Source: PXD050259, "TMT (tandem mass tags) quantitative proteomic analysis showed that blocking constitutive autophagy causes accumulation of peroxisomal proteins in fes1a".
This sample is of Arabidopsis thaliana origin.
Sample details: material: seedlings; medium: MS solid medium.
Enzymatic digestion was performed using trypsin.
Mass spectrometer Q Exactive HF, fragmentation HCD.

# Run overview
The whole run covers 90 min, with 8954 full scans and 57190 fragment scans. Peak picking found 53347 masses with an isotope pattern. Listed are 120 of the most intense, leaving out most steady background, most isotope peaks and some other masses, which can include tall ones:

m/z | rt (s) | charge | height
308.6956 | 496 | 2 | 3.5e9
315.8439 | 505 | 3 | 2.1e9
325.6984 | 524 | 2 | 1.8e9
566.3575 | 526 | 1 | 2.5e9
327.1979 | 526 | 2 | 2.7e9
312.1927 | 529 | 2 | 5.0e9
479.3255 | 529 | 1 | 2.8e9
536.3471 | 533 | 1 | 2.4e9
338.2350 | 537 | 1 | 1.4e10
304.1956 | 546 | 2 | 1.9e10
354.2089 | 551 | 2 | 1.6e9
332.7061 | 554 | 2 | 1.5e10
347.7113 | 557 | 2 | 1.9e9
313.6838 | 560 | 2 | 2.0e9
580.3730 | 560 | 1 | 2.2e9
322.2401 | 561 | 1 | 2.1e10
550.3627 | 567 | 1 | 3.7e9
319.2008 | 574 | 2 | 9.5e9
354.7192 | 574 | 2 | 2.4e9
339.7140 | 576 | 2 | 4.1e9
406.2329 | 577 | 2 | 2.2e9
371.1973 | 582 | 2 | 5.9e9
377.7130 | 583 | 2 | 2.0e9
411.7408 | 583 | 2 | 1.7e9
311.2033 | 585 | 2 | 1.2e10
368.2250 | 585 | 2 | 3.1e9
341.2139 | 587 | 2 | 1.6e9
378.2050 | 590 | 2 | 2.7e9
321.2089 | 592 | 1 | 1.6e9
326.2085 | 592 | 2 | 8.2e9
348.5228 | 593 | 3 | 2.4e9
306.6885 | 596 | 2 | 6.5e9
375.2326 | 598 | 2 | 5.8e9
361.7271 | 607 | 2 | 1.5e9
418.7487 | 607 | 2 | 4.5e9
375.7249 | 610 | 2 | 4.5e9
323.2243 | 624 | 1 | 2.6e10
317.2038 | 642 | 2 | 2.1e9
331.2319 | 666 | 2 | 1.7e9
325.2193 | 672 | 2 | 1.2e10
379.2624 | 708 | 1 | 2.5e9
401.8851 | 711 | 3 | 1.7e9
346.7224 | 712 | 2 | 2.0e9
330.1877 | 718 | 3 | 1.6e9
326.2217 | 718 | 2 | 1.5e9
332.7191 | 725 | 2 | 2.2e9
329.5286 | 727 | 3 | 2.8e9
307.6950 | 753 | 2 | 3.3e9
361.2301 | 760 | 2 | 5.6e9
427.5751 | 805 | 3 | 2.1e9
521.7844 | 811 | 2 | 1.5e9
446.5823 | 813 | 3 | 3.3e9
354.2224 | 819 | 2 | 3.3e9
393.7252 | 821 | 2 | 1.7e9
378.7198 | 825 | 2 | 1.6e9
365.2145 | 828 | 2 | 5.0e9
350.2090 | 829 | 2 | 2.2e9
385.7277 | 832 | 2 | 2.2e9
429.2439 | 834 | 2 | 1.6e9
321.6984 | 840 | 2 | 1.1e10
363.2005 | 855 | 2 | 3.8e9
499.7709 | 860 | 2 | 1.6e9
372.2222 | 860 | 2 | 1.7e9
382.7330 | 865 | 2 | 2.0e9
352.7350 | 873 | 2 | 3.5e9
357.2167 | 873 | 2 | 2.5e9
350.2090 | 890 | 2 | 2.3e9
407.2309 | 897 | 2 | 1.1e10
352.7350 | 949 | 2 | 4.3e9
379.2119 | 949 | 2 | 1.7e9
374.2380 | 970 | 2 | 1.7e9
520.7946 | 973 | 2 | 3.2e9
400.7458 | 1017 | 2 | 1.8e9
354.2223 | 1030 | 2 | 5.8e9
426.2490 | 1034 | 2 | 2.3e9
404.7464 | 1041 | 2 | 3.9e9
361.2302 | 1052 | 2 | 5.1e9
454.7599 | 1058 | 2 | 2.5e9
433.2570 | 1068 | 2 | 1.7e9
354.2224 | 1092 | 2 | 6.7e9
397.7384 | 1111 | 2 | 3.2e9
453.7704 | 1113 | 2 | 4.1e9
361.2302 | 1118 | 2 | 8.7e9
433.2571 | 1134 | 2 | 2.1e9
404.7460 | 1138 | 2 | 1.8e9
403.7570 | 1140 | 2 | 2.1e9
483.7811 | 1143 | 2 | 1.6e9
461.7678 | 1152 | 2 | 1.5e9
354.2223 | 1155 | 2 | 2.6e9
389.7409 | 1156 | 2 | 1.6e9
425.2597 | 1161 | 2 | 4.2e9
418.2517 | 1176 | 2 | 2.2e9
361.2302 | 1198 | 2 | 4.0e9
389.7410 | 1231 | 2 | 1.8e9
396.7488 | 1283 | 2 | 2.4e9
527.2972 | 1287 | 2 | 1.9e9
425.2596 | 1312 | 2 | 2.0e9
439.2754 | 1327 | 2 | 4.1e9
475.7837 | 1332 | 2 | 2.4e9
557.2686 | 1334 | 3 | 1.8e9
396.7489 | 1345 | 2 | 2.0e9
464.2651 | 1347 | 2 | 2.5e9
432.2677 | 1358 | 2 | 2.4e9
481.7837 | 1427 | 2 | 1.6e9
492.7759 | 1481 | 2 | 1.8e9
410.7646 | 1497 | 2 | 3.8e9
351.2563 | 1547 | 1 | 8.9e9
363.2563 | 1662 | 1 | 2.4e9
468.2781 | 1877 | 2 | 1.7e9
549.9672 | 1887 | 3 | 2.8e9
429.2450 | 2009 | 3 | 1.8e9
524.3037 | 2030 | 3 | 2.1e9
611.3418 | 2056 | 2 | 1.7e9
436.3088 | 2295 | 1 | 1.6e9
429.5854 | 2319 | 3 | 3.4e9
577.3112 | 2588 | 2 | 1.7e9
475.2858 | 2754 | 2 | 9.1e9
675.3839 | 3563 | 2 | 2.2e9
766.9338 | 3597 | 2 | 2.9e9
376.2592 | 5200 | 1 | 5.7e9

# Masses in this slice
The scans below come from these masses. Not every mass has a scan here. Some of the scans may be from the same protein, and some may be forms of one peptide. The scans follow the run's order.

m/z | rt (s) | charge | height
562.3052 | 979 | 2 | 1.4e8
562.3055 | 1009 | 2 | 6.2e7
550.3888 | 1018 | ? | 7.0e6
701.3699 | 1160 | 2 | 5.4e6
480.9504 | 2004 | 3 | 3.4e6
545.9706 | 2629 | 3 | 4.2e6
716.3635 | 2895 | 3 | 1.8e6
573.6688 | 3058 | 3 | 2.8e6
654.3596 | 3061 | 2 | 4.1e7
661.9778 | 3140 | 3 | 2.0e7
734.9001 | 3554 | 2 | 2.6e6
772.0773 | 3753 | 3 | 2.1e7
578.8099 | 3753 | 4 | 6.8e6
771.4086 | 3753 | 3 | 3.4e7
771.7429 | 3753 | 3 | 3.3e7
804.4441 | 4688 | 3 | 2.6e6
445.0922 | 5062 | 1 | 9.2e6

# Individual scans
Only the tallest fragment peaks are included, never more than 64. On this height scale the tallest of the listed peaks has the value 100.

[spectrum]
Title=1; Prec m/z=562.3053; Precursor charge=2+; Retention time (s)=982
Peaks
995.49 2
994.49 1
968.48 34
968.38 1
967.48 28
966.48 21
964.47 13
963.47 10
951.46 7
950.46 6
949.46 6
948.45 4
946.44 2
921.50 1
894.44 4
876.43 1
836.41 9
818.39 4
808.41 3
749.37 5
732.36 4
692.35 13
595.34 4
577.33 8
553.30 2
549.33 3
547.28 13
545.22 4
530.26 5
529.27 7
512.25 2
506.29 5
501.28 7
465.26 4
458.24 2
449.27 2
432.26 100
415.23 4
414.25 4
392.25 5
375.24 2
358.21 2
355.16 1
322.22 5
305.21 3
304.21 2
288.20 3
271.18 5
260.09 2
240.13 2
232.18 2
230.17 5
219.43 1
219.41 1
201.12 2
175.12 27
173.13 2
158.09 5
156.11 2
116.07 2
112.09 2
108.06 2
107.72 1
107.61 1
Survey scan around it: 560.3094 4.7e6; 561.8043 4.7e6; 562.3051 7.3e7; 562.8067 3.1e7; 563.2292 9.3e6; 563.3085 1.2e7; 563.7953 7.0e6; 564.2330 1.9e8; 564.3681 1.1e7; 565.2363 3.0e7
Labelled peaks:
175.12	y1 +R
288.20	y2 +I
375.24	y3 +S
432.26	y4 +G
547.28	y5 +N[Deamidated]
732.36	y8 +GGA
392.25	b1 +[TMTpro]-S
449.27	b2 +G
506.29	b3 +G
577.33	b4 +A
692.35	b5 +N[Deamidated]
749.37	b6 +G
836.41	b7 +S
158.09	y1-NH3
271.18	y2-NH3
358.21	y3-NH3
414.25	y4-H2O
415.23	y4-NH3
529.27	y5-H2O
530.26	y5-NH3
818.39	b7-H2O
549.33	a4
808.41	a7
553.30	precursor-H2O++
173.13	internal-SI-CO
201.12	internal-SI
260.09	internal-N[Deamidated]GS
112.09	R-NH3 immonium
305.21	cleaved tag
Top candidate: [TMTpro]-SGGAN[Deamidated]GSIR, very strong, 99%
Source protein: Thylakoid lumenal 29 kDa protein, chloroplastic (TL29, P82281)

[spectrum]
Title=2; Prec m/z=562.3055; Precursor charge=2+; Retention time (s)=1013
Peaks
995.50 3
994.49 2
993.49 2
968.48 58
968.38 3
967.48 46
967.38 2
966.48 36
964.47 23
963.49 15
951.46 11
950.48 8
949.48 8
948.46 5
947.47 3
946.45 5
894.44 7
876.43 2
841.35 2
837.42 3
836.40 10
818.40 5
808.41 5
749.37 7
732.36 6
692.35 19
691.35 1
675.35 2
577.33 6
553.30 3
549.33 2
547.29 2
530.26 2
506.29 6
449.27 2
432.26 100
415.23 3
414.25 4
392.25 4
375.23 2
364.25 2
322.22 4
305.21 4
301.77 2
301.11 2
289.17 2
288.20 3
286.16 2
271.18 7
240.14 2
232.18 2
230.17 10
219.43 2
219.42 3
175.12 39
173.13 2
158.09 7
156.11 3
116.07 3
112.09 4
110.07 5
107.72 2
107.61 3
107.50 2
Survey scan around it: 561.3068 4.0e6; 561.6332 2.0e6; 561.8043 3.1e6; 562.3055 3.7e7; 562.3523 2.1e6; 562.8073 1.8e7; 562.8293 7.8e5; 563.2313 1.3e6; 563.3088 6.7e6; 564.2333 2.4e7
The same precursor as scan 1. The peaks in common include scan 1's b6, b7, y1, y2, y3, y4, y5 and y8.
Labelled peaks:
175.12	y1 +R
288.20	y2 +I
375.23	y3 +S
432.26	y4 +G
547.29	y5 +N[Deamidated]
675.35	y7 +GA
732.36	y8 +G
392.25	b1 +[TMTpro]-S
449.27	b2 +G
506.29	b3 +G
577.33	b4 +A
692.35	b5 +N[Deamidated]
749.37	b6 +G
836.40	b7 +S
158.09	y1-NH3
271.18	y2-NH3
414.25	y4-H2O
415.23	y4-NH3
530.26	y5-NH3
818.40	b7-H2O
364.25	a1
549.33	a4
808.41	a7
553.30	precursor-H2O++
301.11	internal-GGAN[Deamidated]
112.09	R-NH3 immonium
305.21	cleaved tag
Top candidate: [TMTpro]-SGGAN[Deamidated]GSIR, very strong, 99%
Source protein: Thylakoid lumenal 29 kDa protein, chloroplastic (TL29, P82281)

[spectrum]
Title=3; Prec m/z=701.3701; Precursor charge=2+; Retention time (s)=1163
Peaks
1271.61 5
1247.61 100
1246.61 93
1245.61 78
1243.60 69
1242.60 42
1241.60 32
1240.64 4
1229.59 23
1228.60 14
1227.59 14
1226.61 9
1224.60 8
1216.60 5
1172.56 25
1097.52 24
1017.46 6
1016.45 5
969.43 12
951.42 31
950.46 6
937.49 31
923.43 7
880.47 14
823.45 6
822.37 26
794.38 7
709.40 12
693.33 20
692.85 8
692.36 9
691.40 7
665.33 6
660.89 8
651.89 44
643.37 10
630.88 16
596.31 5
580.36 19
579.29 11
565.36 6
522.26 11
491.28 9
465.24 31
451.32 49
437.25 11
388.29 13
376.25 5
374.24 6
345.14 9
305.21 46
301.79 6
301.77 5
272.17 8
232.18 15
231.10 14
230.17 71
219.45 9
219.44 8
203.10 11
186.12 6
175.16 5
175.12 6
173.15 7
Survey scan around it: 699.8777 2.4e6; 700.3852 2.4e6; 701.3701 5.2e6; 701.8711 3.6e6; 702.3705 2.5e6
Labelled peaks:
451.32	y1 +K[TMTpro]
580.36	y2 +E
709.40	y3 +E
823.45	y4 +N
880.47	y5 +G
937.49	y6 +G
465.24	b1 +[TMTpro]-C[Carbamidomethyl]
522.26	b2 +G
579.29	b3 +G
693.33	b4 +N
822.37	b5 +E
951.42	b6 +E
691.40	y3-H2O
437.25	a1
665.33	a4
794.38	a5
692.36	precursor-H2O++
692.85	precursor-NH3++
305.21	cleaved tag
Top candidate: [TMTpro]-C[Carbamidomethyl]GGNEEK[TMTpro], very strong, 99%
Source protein: Thylakoid lumenal 29 kDa protein, chloroplastic (TL29, P82281)

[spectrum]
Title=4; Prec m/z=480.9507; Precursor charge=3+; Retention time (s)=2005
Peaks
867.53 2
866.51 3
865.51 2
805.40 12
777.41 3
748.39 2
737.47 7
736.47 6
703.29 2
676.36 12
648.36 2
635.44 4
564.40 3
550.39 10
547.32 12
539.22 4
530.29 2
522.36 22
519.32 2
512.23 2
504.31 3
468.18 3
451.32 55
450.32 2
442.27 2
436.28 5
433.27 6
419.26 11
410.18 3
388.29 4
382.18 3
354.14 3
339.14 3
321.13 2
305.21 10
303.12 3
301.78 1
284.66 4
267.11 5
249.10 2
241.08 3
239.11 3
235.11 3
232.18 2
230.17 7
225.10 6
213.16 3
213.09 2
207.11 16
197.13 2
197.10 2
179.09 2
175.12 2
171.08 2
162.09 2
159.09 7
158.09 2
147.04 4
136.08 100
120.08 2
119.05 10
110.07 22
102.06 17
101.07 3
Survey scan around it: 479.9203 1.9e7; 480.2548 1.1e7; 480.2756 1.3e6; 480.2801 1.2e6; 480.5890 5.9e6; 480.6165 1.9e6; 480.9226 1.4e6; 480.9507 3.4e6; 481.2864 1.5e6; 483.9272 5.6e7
Labelled peaks:
451.32	y1 +K[TMTpro]
522.36	y2 +A
635.44	y3 +I
419.26	b1 +[TMTpro]-N
547.32	b2 +Q
676.36	b3 +E
805.40	b4 +E
530.29	b2-NH3
519.32	a2
648.36	a3
777.41	a4
101.07	Q immonium
102.06	E immonium
305.21	cleaved tag
Top candidate: [TMTpro]-NQEEIAK[TMTpro] with an M+1 precursor, very strong, 99%
Source protein: Tripeptidyl-peptidase 2 (TPP2, F4JVN6)

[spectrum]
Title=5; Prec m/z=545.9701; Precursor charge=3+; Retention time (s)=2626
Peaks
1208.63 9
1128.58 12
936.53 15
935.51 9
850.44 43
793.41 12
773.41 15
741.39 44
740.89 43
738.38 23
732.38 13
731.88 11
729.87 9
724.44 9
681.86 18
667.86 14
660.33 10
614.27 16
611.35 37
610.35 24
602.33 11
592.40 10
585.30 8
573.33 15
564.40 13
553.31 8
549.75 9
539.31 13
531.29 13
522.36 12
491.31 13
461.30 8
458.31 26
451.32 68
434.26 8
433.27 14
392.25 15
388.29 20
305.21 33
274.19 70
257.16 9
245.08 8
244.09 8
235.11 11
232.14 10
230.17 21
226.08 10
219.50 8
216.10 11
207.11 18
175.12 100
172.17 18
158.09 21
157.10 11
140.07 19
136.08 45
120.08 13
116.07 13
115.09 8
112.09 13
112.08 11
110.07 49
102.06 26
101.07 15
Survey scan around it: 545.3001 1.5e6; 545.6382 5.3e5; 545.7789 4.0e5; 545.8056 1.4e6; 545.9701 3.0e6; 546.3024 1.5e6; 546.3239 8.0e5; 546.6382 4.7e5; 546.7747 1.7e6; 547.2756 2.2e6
Labelled peaks:
175.12	y1 +R
274.19	y2 +V
531.29	y4 +QE
660.33	y5 +E
773.41	y6 +L
392.25	b1 +[TMTpro]-S
491.31	b2 +V
553.31	b7++
681.86	b9++ +QE
158.09	y1-NH3
257.16	y2-NH3
101.07	Q immonium
102.06	E immonium
112.09	R-NH3 immonium
305.21	cleaved tag
Top candidate: [TMTpro]-SVSERLEQEVR, strong, 95%
Source protein: Tripeptidyl-peptidase 2 (TPP2, F4JVN6)

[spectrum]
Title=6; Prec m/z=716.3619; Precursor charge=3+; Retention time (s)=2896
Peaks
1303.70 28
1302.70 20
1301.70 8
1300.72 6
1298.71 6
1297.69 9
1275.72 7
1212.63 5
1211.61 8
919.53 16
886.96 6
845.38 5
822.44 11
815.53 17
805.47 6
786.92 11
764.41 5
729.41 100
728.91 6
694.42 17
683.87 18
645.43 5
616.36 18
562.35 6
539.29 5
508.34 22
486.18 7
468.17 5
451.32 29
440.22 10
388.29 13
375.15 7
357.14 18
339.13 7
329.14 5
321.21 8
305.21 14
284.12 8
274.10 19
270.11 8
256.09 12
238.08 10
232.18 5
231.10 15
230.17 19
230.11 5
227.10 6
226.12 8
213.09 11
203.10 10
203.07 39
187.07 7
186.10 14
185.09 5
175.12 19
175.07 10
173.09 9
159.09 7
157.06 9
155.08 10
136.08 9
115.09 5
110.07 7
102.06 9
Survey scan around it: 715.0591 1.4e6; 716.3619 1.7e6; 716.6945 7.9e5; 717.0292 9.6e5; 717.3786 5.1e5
Labelled peaks:
451.32	y1 +K[TMTpro]
508.34	y2 +G
694.42	y3 +W
919.53	y5 +PQ
616.36	y8++ +GRV
729.41	y10++ +PE
786.92	y11++ +D
822.44	y12++ +A
886.96	y13++ +E
203.07	b2 +SD
274.10	b3 +A
375.15	b4 +T
256.09	b3-H2O
357.14	b4-H2O
486.18	b5-H2O
175.07	a2
155.08	internal-AT-H2O
173.09	internal-AT
185.09	internal-DP-CO
187.07	internal-DA
203.10	internal-TE-CO
213.09	internal-DP
226.12	internal-PQ
227.10	internal-PE
231.10	internal-TE
284.12	internal-ADP
440.22	internal-PEGR
539.29	internal-PEGRV
102.06	E immonium
159.09	W immonium
305.21	cleaved tag
Top candidate: SDATEADPEGRVPQWGK[TMTpro], very strong, 99%
Source protein: Thylakoid lumenal 29 kDa protein, chloroplastic (TL29, P82281)

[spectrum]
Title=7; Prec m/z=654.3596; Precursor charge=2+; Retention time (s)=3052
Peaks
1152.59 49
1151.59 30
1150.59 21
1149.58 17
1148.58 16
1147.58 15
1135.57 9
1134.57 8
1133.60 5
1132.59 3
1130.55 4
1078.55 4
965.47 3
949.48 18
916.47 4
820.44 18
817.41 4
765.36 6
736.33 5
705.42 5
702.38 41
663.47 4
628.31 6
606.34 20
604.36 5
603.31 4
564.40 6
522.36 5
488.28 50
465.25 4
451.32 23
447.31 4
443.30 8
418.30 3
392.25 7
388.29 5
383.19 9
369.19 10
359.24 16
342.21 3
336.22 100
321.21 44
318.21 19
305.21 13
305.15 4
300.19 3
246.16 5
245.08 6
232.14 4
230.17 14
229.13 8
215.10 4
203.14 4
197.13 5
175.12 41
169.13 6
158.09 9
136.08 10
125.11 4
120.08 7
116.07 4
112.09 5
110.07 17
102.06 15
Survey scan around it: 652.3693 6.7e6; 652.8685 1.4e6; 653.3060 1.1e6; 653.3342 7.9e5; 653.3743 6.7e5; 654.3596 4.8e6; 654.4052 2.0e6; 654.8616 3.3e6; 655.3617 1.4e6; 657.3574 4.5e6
Labelled peaks:
175.12	y1 +R
246.16	y2 +A
359.24	y3 +L
488.28	y4 +E
603.31	y5 +D
702.38	y6 +V
817.41	y7 +D
916.47	y8 +V
392.25	b1 +[TMTpro]-S
606.34	b3 +VD
705.42	b4 +V
820.44	b5 +D
949.48	b6 +E
1133.60	b8 +LA
158.09	y1-NH3
229.13	y2-NH3
342.21	y3-NH3
102.06	E immonium
112.09	R-NH3 immonium
305.21	cleaved tag
Top candidate: [TMTpro]-SVDVDELAR, very strong, 99%
Source protein: Tripeptidyl-peptidase 2 (TPP2, F4JVN6)

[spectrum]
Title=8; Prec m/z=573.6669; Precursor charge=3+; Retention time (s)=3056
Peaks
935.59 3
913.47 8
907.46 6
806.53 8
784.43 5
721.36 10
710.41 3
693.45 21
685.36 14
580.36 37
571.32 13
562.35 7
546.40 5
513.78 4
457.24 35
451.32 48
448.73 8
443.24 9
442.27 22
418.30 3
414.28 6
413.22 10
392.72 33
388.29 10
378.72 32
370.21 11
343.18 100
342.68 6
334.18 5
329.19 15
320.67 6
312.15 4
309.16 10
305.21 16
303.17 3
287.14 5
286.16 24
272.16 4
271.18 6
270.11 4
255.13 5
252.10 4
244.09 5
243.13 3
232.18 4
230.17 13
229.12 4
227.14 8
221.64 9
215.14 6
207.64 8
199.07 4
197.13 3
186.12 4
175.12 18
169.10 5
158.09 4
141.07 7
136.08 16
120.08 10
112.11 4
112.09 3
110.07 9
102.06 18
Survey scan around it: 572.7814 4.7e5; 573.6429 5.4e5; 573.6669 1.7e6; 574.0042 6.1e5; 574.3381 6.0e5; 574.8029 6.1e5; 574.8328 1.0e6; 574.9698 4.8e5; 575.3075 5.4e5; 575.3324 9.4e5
Labelled peaks:
451.32	y1 +K[TMTpro]
580.36	y2 +E
693.45	y3 +L
806.53	y4 +L
442.27	b1 +[TMTpro]-H
221.64	b1++
571.32	b2 +E
286.16	b2++
685.36	b3 +N
343.18	b3++
784.43	b4 +V
392.72	b4++
913.47	b5 +E
457.24	b5++
513.78	b6++ +L
562.35	y2-H2O
334.18	b3-H2O++
448.73	b5-NH3++
414.28	a1
215.14	internal-EL-CO
229.12	internal-VE
243.13	internal-EL
244.09	internal-EN
102.06	E immonium
110.07	H immonium
305.21	cleaved tag
Top candidate: [TMTpro]-HENVELLEK[TMTpro], very strong, 99%
Source protein: Tripeptidyl-peptidase 2 (TPP2, F4JVN6)

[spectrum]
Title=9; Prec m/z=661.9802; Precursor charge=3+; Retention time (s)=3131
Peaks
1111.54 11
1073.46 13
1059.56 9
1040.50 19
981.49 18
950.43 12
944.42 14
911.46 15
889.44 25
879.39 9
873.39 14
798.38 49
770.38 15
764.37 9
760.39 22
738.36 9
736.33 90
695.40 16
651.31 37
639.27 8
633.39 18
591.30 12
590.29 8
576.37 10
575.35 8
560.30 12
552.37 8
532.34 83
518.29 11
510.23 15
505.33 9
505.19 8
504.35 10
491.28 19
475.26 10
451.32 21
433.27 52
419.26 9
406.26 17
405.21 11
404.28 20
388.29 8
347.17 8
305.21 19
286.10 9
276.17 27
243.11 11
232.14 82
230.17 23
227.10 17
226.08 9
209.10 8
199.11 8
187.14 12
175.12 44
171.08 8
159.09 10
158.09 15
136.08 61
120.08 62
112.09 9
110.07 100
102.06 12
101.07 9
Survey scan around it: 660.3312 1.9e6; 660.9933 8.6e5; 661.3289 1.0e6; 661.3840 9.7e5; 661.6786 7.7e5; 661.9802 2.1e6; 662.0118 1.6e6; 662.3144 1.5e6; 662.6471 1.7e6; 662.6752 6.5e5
Labelled peaks:
175.12	y1 +R
232.14	y2 +G
347.17	y3 +D
510.23	y4 +Y
639.27	y5 +E
736.33	y6 +P
873.39	y7 +H
944.42	y8 +A
1073.46	y9 +E
491.28	b2 +[TMTpro]-AD
651.31	b3 +C[Carbamidomethyl]
798.38	b4 +F
911.46	b5 +I
1040.50	b6 +E
1111.54	b7 +A
158.09	y1-NH3
770.38	a4
199.11	internal-PE-CO
209.10	internal-AH
227.10	internal-PE
505.19	internal-PEYD
102.06	E immonium
110.07	H immonium
112.09	R-NH3 immonium
120.08	F immonium
136.08	Y immonium
305.21	cleaved tag
Top candidate: [TMTpro]-ADC[Carbamidomethyl]FIEAHPEYDGR, very strong, 99%
Source protein: Tripeptidyl-peptidase 2 (TPP2, F4JVN6)

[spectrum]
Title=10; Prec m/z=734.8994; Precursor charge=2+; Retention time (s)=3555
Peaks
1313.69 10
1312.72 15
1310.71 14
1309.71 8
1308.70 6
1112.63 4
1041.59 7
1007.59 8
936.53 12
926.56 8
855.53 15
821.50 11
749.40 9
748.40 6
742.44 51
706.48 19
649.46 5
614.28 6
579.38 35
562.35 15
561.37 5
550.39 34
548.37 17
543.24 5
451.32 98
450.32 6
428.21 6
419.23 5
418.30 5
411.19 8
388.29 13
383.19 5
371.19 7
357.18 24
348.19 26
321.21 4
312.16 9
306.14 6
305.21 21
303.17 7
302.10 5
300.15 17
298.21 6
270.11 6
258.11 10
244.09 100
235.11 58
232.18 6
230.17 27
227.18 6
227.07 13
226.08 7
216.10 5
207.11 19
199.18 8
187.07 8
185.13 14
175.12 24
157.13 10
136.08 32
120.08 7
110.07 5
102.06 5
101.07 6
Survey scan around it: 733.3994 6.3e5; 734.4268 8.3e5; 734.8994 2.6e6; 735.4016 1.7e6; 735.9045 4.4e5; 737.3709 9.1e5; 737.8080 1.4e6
Labelled peaks:
451.32	y1 +K[TMTpro]
579.38	y2 +Q
742.44	y3 +Y
855.53	y4 +L
926.56	y5 +A
1041.59	y6 +D
1112.63	y7 +A
244.09	b2 +DQ
357.18	b3 +L
428.21	b4 +A
543.24	b5 +D
614.28	b6 +A
561.37	y2-H2O
562.35	y2-NH3
226.08	b2-H2O
227.07	b2-NH3
411.19	b4-NH3
216.10	a2
157.13	internal-LA-CO
185.13	internal-LA
187.07	internal-AD
258.11	internal-ADA
300.15	internal-LAD
348.19	internal-ALY
371.19	internal-LADA
101.07	Q immonium
136.08	Y immonium
305.21	cleaved tag
Top candidate: DQLADALYQK[TMTpro], very strong, 99%
Source protein: Tripeptidyl-peptidase 2 (TPP2, F4JVN6)

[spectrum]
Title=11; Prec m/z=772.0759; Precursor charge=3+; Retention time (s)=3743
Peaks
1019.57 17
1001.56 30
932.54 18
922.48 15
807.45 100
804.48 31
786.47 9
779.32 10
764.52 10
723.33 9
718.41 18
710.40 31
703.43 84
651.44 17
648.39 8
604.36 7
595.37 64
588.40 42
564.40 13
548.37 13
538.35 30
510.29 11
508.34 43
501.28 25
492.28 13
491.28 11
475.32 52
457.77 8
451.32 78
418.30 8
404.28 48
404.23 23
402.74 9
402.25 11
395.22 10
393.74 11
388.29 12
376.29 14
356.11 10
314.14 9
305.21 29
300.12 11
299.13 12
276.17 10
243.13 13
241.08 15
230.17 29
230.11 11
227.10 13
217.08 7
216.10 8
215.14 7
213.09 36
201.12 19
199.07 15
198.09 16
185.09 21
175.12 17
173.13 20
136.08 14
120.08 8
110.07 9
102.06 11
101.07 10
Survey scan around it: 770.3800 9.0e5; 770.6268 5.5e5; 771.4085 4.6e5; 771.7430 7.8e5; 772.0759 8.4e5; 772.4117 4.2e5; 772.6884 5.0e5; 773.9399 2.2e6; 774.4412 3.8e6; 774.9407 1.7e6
Labelled peaks:
451.32	y1 +K[TMTpro]
508.34	y2 +G
595.37	y3 +S
710.40	y4 +D
807.45	y5 +P
404.23	y5++
922.48	y6 +D
404.28	b1 +[TMTpro]-V
475.32	b2 +A
588.40	b3 +L
703.43	b4 +D
804.48	b5 +T
932.54	b6 +Q
1019.57	b7 +S
395.22	y5-H2O++
786.47	b5-H2O
1001.56	b7-H2O
376.29	a1
173.13	internal-SL-CO
185.09	internal-DP-CO
198.09	internal-QS-H2O
199.07	internal-DT-H2O
201.12	internal-SL
213.09	internal-DP
215.14	internal-LE-CO
216.10	internal-QS
217.08	internal-DT
230.11	internal-TQ
243.13	internal-LE
300.12	internal-PDS
101.07	Q immonium
102.06	E immonium
305.21	cleaved tag
Top candidate: [TMTpro]-VALDTQSLEEDPDSGK[TMTpro] with an M+2 precursor, very strong, 99%
Source protein: Tripeptidyl-peptidase 2 (TPP2, F4JVN6)

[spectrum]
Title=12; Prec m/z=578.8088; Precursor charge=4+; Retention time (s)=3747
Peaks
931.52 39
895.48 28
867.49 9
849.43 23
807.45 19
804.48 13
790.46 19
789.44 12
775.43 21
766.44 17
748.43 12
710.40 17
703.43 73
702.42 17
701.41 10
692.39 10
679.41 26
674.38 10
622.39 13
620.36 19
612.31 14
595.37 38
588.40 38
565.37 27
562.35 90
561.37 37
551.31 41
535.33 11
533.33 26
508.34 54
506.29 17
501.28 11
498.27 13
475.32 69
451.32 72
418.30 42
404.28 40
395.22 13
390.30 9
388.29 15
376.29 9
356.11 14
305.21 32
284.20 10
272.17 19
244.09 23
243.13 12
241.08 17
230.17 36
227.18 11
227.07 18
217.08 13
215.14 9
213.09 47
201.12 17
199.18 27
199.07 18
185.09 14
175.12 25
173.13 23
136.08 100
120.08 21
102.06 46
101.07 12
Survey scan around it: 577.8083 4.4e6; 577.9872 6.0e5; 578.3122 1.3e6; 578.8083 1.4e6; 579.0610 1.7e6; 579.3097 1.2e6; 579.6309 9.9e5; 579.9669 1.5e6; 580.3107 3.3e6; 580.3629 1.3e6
Labelled peaks:
451.32	y1 +K[TMTpro]
508.34	y2 +G
595.37	y3 +S
710.40	y4 +D
807.45	y5 +P
404.28	b1 +[TMTpro]-V
475.32	b2 +A
588.40	b3 +L
703.43	b4 +D
804.48	b5 +T
692.39	y4-H2O
789.44	y5-H2O
395.22	y5-H2O++
376.29	a1
101.07	Q immonium
102.06	E immonium
305.21	cleaved tag
Top candidate: [TMTpro]-VALDTQSLEEDPDSGK[TMTpro], very strong, 99%
Source protein: Tripeptidyl-peptidase 2 (TPP2, F4JVN6)

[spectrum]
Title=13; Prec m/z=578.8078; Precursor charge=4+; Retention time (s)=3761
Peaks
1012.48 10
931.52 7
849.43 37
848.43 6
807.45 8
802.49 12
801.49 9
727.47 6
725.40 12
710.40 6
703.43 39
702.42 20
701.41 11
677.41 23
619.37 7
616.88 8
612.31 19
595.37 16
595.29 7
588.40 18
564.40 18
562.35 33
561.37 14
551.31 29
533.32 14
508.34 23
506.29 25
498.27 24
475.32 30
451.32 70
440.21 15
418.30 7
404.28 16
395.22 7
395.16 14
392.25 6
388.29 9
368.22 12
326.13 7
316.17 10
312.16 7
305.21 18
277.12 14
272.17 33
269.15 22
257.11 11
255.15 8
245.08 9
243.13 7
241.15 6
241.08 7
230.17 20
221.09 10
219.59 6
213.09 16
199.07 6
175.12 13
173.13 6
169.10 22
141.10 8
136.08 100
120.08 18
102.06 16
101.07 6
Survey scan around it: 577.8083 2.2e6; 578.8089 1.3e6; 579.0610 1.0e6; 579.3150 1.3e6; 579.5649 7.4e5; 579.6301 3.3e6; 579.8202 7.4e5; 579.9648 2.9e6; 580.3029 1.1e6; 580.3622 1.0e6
Same precursor as scan 12 and at about the same time. Recurring here: scan 12's b2, b3, b4, y1, y2, y3, y4 and y5.
Labelled peaks:
451.32	y1 +K[TMTpro]
508.34	y2 +G
595.37	y3 +S
710.40	y4 +D
807.45	y5 +P
404.28	b1 +[TMTpro]-V
475.32	b2 +A
588.40	b3 +L
703.43	b4 +D
395.22	y5-H2O++
101.07	Q immonium
102.06	E immonium
305.21	cleaved tag
Top candidate: [TMTpro]-VALDTQSLEEDPDSGK[TMTpro], very strong, 99%
Source protein: Tripeptidyl-peptidase 2 (TPP2, F4JVN6)
Likely interfering peptide: [TMTpro]-SNIDDYLNPEPR, 3+, precursor 579.63. Ions: y1 175.12, y2 272.17, y4 498.27, b2 506.29, y5 612.31, b3 619.37, y6 725.40, b5 849.43, b6 1012.48

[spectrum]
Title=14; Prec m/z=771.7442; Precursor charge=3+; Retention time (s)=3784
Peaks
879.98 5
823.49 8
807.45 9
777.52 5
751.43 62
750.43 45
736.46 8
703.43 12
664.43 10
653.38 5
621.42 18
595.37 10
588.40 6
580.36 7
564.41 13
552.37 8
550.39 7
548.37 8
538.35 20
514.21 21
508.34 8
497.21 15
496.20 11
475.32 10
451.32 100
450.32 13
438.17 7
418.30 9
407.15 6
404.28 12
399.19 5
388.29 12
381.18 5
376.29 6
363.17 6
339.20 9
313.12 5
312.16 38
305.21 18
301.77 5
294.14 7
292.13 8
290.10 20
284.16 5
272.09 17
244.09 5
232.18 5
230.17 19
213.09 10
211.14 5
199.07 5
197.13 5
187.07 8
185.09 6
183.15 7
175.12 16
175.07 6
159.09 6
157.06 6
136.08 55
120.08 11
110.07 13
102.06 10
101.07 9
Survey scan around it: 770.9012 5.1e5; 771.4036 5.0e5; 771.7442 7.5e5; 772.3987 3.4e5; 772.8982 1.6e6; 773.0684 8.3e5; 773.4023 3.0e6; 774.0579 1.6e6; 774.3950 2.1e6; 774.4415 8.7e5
Labelled peaks:
451.32	y1 +K[TMTpro]
508.34	y2 +G
595.37	y3 +S
807.45	y5 +PD
404.28	b1 +[TMTpro]-V
475.32	b2 +A
588.40	b3 +L
703.43	b4 +D
376.29	a1
101.07	Q immonium
102.06	E immonium
305.21	cleaved tag
Top candidate: [TMTpro]-VALDTQSLEEDPDSGK[TMTpro] with an M+1 precursor, very strong, 99%
Source protein: Tripeptidyl-peptidase 2 (TPP2, F4JVN6)

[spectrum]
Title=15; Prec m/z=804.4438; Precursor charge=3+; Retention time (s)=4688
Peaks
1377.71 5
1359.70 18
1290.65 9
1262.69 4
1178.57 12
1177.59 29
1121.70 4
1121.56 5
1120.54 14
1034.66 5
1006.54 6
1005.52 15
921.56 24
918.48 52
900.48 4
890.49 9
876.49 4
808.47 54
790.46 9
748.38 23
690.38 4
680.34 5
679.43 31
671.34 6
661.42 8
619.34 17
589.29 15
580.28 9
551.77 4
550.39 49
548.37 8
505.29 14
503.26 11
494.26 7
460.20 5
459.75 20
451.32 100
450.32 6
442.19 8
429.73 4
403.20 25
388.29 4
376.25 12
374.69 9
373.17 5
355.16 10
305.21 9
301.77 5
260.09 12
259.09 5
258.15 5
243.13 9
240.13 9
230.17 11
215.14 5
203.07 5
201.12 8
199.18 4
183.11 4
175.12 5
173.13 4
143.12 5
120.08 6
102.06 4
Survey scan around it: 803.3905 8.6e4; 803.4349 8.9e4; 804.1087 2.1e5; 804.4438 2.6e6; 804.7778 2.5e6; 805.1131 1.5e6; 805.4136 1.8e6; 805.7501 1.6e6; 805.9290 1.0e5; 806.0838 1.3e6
Labelled peaks:
451.32	y1 +K[TMTpro]
550.39	y2 +V
679.43	y3 +E
808.47	y4 +E
921.56	y5 +I
376.25	b1 +[TMTpro]-A
505.29	b2 +E
619.34	b3 +N
748.38	b4 +E
918.48	b6 +GL
1005.52	b7 +S
1120.54	b8 +D
1290.65	b10 +GL
661.42	y3-H2O
790.46	y4-H2O
900.48	b6-H2O
890.49	a6
173.13	internal-LS-CO
183.11	internal-LS-H2O
201.12	internal-LS
203.07	internal-SD
215.14	internal-IE-CO
240.13	internal-GLS-H2O
243.13	internal-IE
258.15	internal-GLS
259.09	internal-EE
260.09	internal-SDG
373.17	internal-GLSD
102.06	E immonium
305.21	cleaved tag
Top candidate: [TMTpro]-AENEGLSDGLSLIEEVK[TMTpro], very strong, 99%
Source protein: Thylakoid lumenal 29 kDa protein, chloroplastic (TL29, P82281)

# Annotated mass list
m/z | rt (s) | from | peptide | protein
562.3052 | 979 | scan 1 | [TMTpro]-SGGAN[Deamidated]GSIR | TL29
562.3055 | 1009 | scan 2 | [TMTpro]-SGGAN[Deamidated]GSIR | TL29
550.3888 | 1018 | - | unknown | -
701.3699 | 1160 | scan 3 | [TMTpro]-C[Carbamidomethyl]GGNEEK[TMTpro] | TL29
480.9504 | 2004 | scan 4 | [TMTpro]-NQEEIAK[TMTpro] with an M+1 precursor | TPP2
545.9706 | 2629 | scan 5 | [TMTpro]-SVSERLEQEVR | TPP2
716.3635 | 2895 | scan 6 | SDATEADPEGRVPQWGK[TMTpro] | TL29
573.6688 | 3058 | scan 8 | [TMTpro]-HENVELLEK[TMTpro] | TPP2
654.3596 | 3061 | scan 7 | [TMTpro]-SVDVDELAR | TPP2
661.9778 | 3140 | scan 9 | [TMTpro]-ADC[Carbamidomethyl]FIEAHPEYDGR | TPP2
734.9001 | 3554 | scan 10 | DQLADALYQK[TMTpro] | TPP2
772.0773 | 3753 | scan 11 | [TMTpro]-VALDTQSLEEDPDSGK[TMTpro] with an M+2 precursor | TPP2
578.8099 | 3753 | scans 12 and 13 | [TMTpro]-VALDTQSLEEDPDSGK[TMTpro] | TPP2
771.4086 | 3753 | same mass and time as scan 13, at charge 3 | [TMTpro]-VALDTQSLEEDPDSGK[TMTpro] | TPP2
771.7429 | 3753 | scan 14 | [TMTpro]-VALDTQSLEEDPDSGK[TMTpro] with an M+1 precursor | TPP2
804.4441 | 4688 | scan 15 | [TMTpro]-AENEGLSDGLSLIEEVK[TMTpro] | TL29
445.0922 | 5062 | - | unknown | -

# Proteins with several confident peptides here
- Scans 1, 2, 3, 6 and 15: 4 peptides of Thylakoid lumenal 29 kDa protein, chloroplastic (TL29, P82281). These scans cover residues 133-141, 149-165, 203-209 and 233-249 of its 349 residues.
- Scans 4, 5, 7, 8, 9, 10, 11, 12, 13 and 14: 7 peptides of Tripeptidyl-peptidase 2 (TPP2, F4JVN6). These scans cover residues 124-137, 243-249, 310-325, 1013-1021, 1139-1149, 1221-1229 and 1254-1263 of its 1380 residues.